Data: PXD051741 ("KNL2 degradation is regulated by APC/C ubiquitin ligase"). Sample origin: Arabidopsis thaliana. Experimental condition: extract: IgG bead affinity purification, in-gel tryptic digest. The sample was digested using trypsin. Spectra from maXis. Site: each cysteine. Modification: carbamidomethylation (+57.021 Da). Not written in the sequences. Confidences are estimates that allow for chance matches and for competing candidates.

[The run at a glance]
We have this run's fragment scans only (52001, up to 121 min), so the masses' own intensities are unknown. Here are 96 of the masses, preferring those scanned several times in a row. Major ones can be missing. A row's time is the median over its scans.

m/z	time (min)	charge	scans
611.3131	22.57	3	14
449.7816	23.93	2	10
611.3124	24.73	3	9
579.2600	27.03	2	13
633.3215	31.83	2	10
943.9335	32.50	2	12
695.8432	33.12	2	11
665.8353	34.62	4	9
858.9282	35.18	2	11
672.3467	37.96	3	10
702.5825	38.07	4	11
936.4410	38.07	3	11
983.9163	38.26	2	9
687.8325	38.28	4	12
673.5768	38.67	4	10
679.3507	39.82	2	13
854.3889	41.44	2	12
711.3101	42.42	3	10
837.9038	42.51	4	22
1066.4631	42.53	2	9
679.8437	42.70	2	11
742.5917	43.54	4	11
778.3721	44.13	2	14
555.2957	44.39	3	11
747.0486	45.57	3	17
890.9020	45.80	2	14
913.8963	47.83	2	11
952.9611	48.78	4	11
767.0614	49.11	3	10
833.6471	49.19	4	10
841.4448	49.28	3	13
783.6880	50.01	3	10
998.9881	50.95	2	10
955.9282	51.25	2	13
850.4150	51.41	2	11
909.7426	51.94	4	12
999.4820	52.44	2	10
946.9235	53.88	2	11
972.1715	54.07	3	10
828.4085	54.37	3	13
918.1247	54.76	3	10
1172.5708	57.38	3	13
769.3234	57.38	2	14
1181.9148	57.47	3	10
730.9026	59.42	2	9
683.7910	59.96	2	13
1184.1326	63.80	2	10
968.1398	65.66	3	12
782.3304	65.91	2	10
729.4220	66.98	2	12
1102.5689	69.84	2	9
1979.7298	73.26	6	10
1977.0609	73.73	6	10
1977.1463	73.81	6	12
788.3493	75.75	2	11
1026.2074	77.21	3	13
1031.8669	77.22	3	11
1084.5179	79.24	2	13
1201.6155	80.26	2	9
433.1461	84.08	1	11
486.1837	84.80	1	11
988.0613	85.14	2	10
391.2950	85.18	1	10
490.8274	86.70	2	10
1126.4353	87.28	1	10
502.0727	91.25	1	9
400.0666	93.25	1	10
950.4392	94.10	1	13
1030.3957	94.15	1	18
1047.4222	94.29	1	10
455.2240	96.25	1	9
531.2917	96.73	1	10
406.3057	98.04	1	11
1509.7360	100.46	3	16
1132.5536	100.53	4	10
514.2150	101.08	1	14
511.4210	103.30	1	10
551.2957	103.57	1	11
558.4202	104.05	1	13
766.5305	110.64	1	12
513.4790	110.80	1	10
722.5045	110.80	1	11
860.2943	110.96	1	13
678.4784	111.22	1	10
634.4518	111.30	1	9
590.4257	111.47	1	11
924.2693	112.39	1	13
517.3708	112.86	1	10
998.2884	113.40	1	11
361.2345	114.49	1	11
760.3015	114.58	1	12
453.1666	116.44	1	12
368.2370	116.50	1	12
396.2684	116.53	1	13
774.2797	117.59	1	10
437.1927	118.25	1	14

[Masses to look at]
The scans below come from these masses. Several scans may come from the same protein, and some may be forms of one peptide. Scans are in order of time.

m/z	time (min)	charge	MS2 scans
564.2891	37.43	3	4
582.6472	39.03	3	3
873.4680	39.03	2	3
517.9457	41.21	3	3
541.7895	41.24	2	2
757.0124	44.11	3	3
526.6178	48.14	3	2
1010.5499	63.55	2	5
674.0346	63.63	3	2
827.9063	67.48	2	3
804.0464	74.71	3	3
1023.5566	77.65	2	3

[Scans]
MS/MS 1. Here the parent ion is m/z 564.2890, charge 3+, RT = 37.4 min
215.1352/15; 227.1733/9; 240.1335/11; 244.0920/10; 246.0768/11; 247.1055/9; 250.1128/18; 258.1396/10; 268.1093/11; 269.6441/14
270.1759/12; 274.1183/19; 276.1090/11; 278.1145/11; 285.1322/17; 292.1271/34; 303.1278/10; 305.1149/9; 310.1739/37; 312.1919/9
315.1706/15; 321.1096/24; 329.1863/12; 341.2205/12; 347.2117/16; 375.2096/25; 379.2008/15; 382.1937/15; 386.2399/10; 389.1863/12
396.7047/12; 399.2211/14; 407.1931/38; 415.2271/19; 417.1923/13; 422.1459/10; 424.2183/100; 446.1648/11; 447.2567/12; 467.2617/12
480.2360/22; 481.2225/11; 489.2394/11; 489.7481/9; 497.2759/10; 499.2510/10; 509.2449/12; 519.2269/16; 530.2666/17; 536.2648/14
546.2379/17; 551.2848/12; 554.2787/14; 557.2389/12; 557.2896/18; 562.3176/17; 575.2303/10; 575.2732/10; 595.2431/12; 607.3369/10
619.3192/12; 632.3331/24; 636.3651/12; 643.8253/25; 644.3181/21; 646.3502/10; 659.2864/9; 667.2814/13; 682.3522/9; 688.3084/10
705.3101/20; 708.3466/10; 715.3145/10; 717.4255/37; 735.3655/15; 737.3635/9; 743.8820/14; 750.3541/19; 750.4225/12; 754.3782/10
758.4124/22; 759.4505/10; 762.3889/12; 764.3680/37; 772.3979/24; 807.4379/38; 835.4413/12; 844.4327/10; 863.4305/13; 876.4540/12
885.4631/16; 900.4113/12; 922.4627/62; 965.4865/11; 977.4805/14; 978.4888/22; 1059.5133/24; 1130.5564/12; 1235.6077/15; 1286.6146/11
Hits: {"FGSIGVAHN(deam)GNLVNYK": "99%"}
Annotated peaks:
424.22: y3+
922.46: y8+
407.19: y3-NH3+
807.44: y7+
764.37: b15-NH3++
310.17: y2+
292.13: b3+
643.83: y12++
772.40: y15++
1059.51: y9+
632.33: b7+
274.12: b3-H2O+
530.27: y9++
735.37: y14-NH3++
743.88: y14++
636.37: y5+
1130.56: y10+
750.42: y6+
682.35: b14-H2O++

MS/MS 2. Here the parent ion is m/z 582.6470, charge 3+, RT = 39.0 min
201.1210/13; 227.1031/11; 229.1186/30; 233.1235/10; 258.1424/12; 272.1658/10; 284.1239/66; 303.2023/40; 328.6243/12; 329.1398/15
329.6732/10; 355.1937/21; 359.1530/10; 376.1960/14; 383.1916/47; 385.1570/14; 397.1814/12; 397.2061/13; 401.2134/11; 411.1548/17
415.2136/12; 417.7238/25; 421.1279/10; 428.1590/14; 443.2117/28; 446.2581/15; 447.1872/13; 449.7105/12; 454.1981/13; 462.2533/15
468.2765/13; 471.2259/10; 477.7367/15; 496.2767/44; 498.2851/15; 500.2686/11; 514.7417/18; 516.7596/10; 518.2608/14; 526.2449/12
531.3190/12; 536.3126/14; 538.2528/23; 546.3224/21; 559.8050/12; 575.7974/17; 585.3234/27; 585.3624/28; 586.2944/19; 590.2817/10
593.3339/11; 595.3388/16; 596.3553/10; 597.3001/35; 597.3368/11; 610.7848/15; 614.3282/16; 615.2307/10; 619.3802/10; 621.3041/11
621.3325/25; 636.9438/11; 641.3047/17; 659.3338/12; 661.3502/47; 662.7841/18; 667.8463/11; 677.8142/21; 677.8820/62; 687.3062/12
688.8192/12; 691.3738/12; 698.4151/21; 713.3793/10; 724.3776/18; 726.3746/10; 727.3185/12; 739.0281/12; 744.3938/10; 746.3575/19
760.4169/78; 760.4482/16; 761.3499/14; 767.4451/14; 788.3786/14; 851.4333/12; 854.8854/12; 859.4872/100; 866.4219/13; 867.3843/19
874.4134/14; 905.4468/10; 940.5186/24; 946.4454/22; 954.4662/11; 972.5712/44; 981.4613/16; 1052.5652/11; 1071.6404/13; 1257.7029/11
Hits: {"EVYPGEVLVVDKDGVK": "99%"}
Annotated peaks:
859.49: y8+
760.42: y7+
284.12: internal PGE
677.88: y13++
383.19: internal PGEV
661.35: y6+
972.57: y9+
496.28: internal PGEVL
303.20: y3+
229.12: b2+
546.32: y5+
447.19: internal YPGE
201.12: a2+
1071.64: y10+
1257.70: y12+
471.23: b4-H2O+
359.15: internal DKD

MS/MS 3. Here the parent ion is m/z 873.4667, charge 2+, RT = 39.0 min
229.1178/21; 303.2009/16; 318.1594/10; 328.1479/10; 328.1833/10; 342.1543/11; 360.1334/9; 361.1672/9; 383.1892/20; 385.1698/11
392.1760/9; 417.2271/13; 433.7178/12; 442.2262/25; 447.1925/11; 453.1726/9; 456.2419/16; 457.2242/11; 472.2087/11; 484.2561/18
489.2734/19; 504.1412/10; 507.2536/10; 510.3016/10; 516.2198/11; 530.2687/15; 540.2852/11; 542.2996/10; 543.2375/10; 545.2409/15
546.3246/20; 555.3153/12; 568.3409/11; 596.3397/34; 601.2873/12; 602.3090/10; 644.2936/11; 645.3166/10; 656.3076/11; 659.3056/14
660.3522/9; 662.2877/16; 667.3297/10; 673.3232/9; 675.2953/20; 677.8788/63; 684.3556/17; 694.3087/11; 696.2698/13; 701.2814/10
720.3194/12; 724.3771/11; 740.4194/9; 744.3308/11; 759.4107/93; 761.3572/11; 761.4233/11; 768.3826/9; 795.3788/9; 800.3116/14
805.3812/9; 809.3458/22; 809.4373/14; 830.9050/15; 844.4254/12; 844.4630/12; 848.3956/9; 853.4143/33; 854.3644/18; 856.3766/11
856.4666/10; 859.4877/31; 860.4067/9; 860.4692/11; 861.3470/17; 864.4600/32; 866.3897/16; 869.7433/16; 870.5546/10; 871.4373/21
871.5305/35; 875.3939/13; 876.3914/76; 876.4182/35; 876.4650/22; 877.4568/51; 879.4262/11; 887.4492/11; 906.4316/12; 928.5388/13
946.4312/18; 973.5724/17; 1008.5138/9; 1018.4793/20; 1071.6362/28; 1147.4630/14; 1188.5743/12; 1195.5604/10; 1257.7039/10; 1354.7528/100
The same neutral mass as scan 2, in a different charge state and at about the same time. The peaks in common include that scan's b2+, y3+, y5+, y8+, y10+, y12+ and y13++.
Hits: {"EVYPGEVLVVDKDGVK": "90%"}
Annotated peaks:
1354.75: y13+
759.41: y14++
677.88: y13++
864.46: precursor-H2O++
859.49: y8+
1071.64: y10+
229.12: b2+
675.30: b6+
383.19: internal PGEV
546.32: y5+
303.20: y3+
887.45: b8+
1257.70: y12+
392.18: b3+

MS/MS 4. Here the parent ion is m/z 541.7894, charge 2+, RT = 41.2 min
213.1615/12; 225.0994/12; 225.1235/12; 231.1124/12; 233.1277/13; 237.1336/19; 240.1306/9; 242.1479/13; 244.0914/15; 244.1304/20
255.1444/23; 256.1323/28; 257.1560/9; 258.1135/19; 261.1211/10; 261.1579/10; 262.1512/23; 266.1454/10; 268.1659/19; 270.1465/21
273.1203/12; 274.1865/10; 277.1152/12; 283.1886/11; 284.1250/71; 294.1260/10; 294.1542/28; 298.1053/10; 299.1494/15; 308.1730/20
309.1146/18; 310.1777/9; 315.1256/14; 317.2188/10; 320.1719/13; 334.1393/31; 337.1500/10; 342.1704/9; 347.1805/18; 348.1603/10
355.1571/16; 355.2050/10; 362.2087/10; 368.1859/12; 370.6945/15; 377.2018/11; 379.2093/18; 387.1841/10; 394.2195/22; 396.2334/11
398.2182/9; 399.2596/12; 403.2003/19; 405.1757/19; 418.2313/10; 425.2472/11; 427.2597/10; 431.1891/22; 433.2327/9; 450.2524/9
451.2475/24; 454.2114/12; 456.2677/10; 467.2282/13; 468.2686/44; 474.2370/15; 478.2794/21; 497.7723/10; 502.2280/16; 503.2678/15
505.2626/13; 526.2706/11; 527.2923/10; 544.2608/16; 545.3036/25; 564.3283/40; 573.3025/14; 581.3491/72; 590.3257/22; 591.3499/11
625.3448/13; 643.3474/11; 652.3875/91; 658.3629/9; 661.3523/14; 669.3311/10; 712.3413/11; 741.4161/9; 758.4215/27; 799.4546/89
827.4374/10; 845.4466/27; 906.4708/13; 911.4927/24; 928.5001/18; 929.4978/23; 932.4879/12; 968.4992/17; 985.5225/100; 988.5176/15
Hits: {"PGEFAIGHVR": "99%"}
Annotated peaks:
985.52: y9+
652.39: y6+
799.45: y7+
581.35: y5+
284.13: b3+
468.27: y4+
564.33: y5-NH3+
334.14: internal GEF
256.13: a3+
294.15: internal GHV
451.25: y4-NH3+
394.22: y3-NH3+
431.19: b4+
308.17: internal IGH
405.18: internal GEFA
379.21: internal AIGH
928.50: y8+
968.50: y9-NH3+
502.23: b5+
474.24: a5+
242.15: internal AIG
274.19: y2+
257.16: y2-NH3+
450.25: y4-H2O+

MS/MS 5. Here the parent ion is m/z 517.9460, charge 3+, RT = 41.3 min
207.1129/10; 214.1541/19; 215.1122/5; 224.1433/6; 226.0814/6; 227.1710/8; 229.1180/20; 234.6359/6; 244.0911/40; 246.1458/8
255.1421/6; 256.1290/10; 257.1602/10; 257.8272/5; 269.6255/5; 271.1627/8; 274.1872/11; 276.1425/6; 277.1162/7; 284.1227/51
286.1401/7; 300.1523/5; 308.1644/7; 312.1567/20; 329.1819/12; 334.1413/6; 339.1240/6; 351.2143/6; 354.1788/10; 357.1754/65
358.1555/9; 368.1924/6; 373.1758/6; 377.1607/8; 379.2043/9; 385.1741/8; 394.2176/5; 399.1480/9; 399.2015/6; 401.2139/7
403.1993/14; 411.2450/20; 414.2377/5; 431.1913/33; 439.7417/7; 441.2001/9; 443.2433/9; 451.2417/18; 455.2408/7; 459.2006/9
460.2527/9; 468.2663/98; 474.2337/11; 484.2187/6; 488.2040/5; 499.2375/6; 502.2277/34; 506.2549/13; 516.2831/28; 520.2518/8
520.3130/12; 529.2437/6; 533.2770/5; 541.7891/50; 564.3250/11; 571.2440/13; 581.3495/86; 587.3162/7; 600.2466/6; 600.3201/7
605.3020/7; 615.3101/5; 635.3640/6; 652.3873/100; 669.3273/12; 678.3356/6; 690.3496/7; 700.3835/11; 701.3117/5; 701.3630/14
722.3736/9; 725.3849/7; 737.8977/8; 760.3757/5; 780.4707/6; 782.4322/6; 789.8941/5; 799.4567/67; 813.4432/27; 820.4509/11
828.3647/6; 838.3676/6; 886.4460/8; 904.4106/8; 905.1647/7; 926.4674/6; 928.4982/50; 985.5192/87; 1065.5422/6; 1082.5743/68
Compared with scan 4, this peptide measures about 469.25 Da heavier. Shared peaks include scan 4's y2+, y4+, y5+, y6+, y7+, y8+ and y9+.
Hits: {"LDQLPGEFAIGHVR": "99%"}
Annotated peaks:
652.39: y6+
468.27: y4+
985.52: y9+
581.35: y5+
1082.57: y10+
799.46: y7+
357.18: b3+
284.12: internal PGE
541.79: y10++
928.50: y8+
244.09: internal DQ
502.23: internal PGEFA
431.19: internal PGEF
411.25: y3+
229.12: b2+
451.24: y4-NH3+
329.18: a3+
274.19: y2+
564.33: y5-NH3+
257.16: y2-NH3+
277.12: internal EF
1065.54: y10-NH3+
782.43: y7-NH3+
635.36: y6-NH3+
334.14: internal GEF
234.64: y4++
533.28: y10-NH3++
394.22: y3-NH3+
615.31: internal PGEFAI

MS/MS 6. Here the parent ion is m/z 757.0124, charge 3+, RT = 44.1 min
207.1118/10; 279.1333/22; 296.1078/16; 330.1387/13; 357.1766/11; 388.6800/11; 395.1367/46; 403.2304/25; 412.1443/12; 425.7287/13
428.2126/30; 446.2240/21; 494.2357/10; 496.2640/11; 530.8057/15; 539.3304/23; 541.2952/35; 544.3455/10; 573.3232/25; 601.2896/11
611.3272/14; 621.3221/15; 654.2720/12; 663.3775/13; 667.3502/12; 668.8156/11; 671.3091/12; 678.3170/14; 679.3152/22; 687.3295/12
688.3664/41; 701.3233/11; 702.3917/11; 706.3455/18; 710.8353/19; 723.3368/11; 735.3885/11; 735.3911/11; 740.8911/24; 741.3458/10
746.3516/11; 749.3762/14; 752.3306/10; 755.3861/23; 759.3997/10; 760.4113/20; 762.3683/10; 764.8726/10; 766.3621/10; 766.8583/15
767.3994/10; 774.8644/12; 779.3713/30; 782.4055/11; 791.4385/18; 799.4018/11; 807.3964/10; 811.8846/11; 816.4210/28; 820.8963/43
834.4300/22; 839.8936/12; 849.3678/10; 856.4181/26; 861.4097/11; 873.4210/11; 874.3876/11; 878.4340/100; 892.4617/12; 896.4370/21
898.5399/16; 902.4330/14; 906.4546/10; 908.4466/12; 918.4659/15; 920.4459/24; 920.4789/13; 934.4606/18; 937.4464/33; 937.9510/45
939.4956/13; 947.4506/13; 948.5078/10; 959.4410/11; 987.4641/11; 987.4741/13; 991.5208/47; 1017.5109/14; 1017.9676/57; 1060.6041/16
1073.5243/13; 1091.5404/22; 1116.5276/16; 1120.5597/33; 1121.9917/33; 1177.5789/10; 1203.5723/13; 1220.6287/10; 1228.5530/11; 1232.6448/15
Hits: {"SFCYACFTGDYPVKPTEVK": "99%"}
Annotated peaks:
1017.97: y17++
395.14: b3+
937.95: y16++
820.90: y14++
856.42: y15++
573.32: y5+
740.89: y13++
1060.60: y9+
530.81: y9++
1232.64: y11+
667.35: y12++
811.88: y14-H2O++
207.11: a2+

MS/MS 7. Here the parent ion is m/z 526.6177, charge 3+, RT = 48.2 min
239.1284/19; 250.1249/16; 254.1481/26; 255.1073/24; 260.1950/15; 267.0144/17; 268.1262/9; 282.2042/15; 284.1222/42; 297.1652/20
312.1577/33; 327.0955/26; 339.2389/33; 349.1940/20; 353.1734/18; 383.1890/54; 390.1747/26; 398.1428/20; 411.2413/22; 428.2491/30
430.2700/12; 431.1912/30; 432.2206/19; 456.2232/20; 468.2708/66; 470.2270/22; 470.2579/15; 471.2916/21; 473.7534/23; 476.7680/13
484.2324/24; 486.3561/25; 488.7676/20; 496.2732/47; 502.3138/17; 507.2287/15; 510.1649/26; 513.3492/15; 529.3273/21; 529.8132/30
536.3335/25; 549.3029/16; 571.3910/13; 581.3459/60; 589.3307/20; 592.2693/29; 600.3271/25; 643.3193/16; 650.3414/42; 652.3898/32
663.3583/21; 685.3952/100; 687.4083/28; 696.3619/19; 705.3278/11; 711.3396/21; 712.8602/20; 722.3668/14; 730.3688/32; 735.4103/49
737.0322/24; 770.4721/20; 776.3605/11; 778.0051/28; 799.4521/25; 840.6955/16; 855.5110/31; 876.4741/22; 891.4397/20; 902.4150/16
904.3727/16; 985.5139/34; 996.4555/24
Compared with scan 5, the neutral mass is about 26.02 Da heavier. Shared peaks include scan 5's y3+, y4+, y5+, y6+, y7+ and y9+. Moved by the same mass: that scan's b3+ to 383.19.
Hits: {"(+26)-LDQLPGEFAIGHVR": "90%"}
Annotated peaks:
468.27: y4+
581.35: y5+
383.19: b3+
496.27: b4+
284.12: internal PGE
650.34: b6+
985.51: y9+
652.39: y6+
431.19: internal PGEF
799.45: y7+
411.24: y3+
589.33: y11-H2O++

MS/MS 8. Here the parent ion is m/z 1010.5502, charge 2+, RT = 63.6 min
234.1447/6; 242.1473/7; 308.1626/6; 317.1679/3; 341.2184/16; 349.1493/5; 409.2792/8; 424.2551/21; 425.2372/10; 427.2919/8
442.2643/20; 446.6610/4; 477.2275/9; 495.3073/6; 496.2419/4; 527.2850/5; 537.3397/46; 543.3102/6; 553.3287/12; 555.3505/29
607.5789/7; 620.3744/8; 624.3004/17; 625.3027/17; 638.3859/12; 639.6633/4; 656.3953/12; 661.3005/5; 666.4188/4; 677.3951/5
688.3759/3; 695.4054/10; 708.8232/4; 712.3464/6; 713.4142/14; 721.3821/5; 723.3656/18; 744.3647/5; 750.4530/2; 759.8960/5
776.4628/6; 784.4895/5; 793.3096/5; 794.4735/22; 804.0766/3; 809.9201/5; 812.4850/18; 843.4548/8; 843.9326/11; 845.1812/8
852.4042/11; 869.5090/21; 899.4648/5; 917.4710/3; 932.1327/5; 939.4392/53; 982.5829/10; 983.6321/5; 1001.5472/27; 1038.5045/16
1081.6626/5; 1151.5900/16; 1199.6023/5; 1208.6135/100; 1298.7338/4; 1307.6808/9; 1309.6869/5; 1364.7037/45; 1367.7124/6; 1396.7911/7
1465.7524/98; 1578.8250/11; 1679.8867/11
Hits: {"VLQTITGVGLVSEVFNESK": "99%"}
Annotated peaks:
1208.61: y11+
1465.75: y14+
939.44: y8+
537.34: b5-H2O+
1364.70: y13+
555.35: b5+
1001.55: precursor-H2O++
794.47: b8-H2O+
869.51: b9+
424.26: b4-H2O+
442.26: b4+
812.49: b8+
723.37: y6+
624.30: y5+
1038.50: y9+
341.22: b3+
1151.59: y10+
713.41: b7+
638.39: b6-H2O+
656.40: b6+
1578.83: y15+
1679.89: y16+
852.40: y7+
425.24: b4-NH3+
982.58: b10+
695.41: b7-H2O+
1307.68: y12+
477.23: y4+
1396.79: b14+
242.15: internal LQ
234.14: y2+
1081.66: b11+
784.49: a8+

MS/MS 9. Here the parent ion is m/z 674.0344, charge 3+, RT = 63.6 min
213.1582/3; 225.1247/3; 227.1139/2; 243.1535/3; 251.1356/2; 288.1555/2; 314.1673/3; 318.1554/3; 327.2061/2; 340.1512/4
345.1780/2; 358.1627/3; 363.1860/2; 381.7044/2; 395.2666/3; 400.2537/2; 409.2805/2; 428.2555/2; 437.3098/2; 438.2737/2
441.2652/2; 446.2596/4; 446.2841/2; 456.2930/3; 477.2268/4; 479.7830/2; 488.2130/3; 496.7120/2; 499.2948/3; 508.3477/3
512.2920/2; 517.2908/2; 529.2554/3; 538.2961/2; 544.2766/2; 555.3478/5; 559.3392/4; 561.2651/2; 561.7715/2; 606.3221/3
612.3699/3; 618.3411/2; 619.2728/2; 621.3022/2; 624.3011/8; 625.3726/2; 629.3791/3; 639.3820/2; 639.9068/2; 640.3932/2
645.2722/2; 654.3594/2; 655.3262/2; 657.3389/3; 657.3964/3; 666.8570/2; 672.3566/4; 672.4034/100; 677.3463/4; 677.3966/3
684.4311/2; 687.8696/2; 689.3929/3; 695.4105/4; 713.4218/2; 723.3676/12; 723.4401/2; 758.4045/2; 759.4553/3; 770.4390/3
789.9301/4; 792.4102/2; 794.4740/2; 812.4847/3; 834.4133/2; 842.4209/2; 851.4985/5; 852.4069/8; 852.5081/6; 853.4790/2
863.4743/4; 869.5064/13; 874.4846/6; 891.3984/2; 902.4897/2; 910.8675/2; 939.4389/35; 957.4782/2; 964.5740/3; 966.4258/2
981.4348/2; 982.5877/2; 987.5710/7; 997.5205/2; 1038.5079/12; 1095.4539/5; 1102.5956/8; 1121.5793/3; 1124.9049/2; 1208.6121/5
Same neutral mass as scan 8, in a different charge state and at about the same time. The peaks in common include scan 8's b10+, y4+, y5+, y6+, y7+, y8+, y9+ and y11+.
Hits: {"VLQTITGVGLVSEVFNESK": "99%"}
Annotated peaks:
939.44: y8+
869.51: b9+
723.37: y6+
1038.51: y9+
852.41: y7+
624.30: y5+
1208.61: y11+
555.35: b5+
851.50: b9-H2O+
477.23: y4+
695.41: b7-H2O+
964.57: b10-H2O+
812.48: b8+
213.16: b2+
982.59: b10+
345.18: y3-H2O+
363.19: y3+
794.47: b8-H2O+
713.42: b7+

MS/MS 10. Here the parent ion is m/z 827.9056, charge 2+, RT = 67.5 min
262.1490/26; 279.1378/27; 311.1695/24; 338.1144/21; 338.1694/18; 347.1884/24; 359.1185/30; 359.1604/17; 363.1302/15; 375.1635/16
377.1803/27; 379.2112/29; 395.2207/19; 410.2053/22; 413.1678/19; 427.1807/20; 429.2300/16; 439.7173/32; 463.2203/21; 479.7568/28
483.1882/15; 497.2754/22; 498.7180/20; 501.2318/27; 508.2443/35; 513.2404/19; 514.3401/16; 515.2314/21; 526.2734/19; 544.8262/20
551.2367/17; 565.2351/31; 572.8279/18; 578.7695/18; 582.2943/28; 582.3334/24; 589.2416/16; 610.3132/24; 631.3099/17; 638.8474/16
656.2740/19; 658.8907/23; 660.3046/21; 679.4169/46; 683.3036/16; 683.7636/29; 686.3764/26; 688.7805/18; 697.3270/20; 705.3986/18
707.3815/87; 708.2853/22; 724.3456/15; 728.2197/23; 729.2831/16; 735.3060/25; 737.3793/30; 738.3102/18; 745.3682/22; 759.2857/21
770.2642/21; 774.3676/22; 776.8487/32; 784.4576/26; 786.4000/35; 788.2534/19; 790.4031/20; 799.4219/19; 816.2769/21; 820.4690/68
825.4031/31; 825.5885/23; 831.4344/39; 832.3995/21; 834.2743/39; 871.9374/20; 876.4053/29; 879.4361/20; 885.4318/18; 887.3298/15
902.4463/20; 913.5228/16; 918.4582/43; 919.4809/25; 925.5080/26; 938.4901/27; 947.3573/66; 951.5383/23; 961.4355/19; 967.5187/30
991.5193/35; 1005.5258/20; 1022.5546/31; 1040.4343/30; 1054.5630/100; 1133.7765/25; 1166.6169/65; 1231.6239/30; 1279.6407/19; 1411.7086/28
Hits: {"DGADEISFLNITGFR": "90%"}
Annotated peaks:
1054.56: y9+
707.38: y6+
820.47: y7+
967.52: y8+
359.12: b4+
379.21: y3+
1411.71: y12+

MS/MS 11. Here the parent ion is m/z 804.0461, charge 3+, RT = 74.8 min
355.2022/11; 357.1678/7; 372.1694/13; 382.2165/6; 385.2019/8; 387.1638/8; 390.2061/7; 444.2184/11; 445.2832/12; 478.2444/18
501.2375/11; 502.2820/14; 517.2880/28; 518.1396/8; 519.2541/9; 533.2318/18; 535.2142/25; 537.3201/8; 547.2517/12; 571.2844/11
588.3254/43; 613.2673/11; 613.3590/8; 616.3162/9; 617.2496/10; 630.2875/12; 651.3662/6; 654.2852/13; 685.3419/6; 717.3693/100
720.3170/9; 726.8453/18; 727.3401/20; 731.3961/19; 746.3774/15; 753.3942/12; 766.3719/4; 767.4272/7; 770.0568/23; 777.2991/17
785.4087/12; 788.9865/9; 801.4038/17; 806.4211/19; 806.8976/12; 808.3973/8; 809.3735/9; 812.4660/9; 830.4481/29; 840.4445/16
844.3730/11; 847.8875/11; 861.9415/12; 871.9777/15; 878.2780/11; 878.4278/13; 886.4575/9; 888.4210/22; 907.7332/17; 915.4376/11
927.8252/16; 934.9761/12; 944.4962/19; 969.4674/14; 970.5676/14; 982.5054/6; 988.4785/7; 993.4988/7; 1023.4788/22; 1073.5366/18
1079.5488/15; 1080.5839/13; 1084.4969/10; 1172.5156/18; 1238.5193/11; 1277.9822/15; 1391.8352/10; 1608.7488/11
Hits: {"GGGDFIDDGLVGSFENIEAGWVR": "90%"}
Annotated peaks:
717.37: y6+
588.33: y5+
830.45: y7+
517.29: y4+
944.50: y8+
1073.54: y9+
1172.52: b13-H2O+
777.30: b8+
547.25: b6+
519.25: a6+

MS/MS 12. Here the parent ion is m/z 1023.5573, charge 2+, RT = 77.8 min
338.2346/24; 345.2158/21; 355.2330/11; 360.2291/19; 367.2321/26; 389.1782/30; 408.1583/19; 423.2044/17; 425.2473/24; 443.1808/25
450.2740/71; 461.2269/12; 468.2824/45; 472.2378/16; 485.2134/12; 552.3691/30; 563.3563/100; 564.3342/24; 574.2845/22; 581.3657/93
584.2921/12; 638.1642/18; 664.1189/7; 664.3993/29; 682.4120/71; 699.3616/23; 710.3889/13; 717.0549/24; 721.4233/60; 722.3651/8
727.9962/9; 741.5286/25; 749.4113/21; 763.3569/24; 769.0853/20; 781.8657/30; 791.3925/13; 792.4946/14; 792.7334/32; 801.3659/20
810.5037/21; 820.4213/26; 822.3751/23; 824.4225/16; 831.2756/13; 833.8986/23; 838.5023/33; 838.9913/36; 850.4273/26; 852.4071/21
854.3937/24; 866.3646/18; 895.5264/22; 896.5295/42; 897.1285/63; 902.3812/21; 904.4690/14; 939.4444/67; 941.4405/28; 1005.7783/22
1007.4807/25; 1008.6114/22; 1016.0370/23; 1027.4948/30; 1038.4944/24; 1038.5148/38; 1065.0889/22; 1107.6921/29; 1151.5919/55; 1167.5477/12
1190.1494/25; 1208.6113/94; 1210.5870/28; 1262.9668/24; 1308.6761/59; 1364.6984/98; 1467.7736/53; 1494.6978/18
Against scan 8, the neutral mass is about 26.01 Da heavier. The peaks in common include scan 8's y7+, y8+, y9+, y10+, y11+ and y13+. Moved by the same mass: that scan's b3+ to 367.23, b4+ to 468.28, b5+ to 581.37, b6+ to 682.41, b8+ to 838.50.
Hits: {"(+26)-VLQTITGVGLVSEVFNESK": "90%"}
Annotated peaks:
563.36: b5-H2O+
1364.70: y13+
1208.61: y11+
581.37: b5+
450.27: b4-H2O+
682.41: b6+
939.44: y8+
721.42: b7-H2O+
1151.59: y10+
468.28: b4+
1038.51: y9+
838.50: b8+
1107.69: b11+
664.40: b6-H2O+
367.23: b3+
564.33: b5-NH3+
1008.61: b10+
895.53: b9+
810.50: a8+
852.41: y7+
904.47: y17++

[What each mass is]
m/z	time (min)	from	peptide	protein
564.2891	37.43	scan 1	FGSIGVAHN(deam)GNLVNYK	ASE1
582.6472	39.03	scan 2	EVYPGEVLVVDKDGVK	ASE1 (or a close relative)
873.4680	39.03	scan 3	EVYPGEVLVVDKDGVK	ASE1 (or a close relative)
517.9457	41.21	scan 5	LDQLPGEFAIGHVR	ASE1
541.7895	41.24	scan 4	PGEFAIGHVR	ASE1
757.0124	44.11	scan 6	SFCYACFTGDYPVKPTEVK	ASE1
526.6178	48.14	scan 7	(+26)-LDQLPGEFAIGHVR	ASE1
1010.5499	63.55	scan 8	VLQTITGVGLVSEVFNESK	ASE1
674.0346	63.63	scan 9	VLQTITGVGLVSEVFNESK	ASE1
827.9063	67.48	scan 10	DGADEISFLNITGFR	HISN4
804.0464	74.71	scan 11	GGGDFIDDGLVGSFENIEAGWVR	ASE1
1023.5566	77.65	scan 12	(+26)-VLQTITGVGLVSEVFNESK	ASE1

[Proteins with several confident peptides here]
- Scans 1, 2, 3, 4, 5, 6, 7, 8, 9, 11 and 12: 7 peptides of Amidophosphoribosyltransferase 1, chloroplastic (ASE1, Q9SI61). These scans cover residues 131-163, 184-199, 299-314, 522-540 and 544-566 of its 566 residues. 1 of the peptides could also come from a close relative.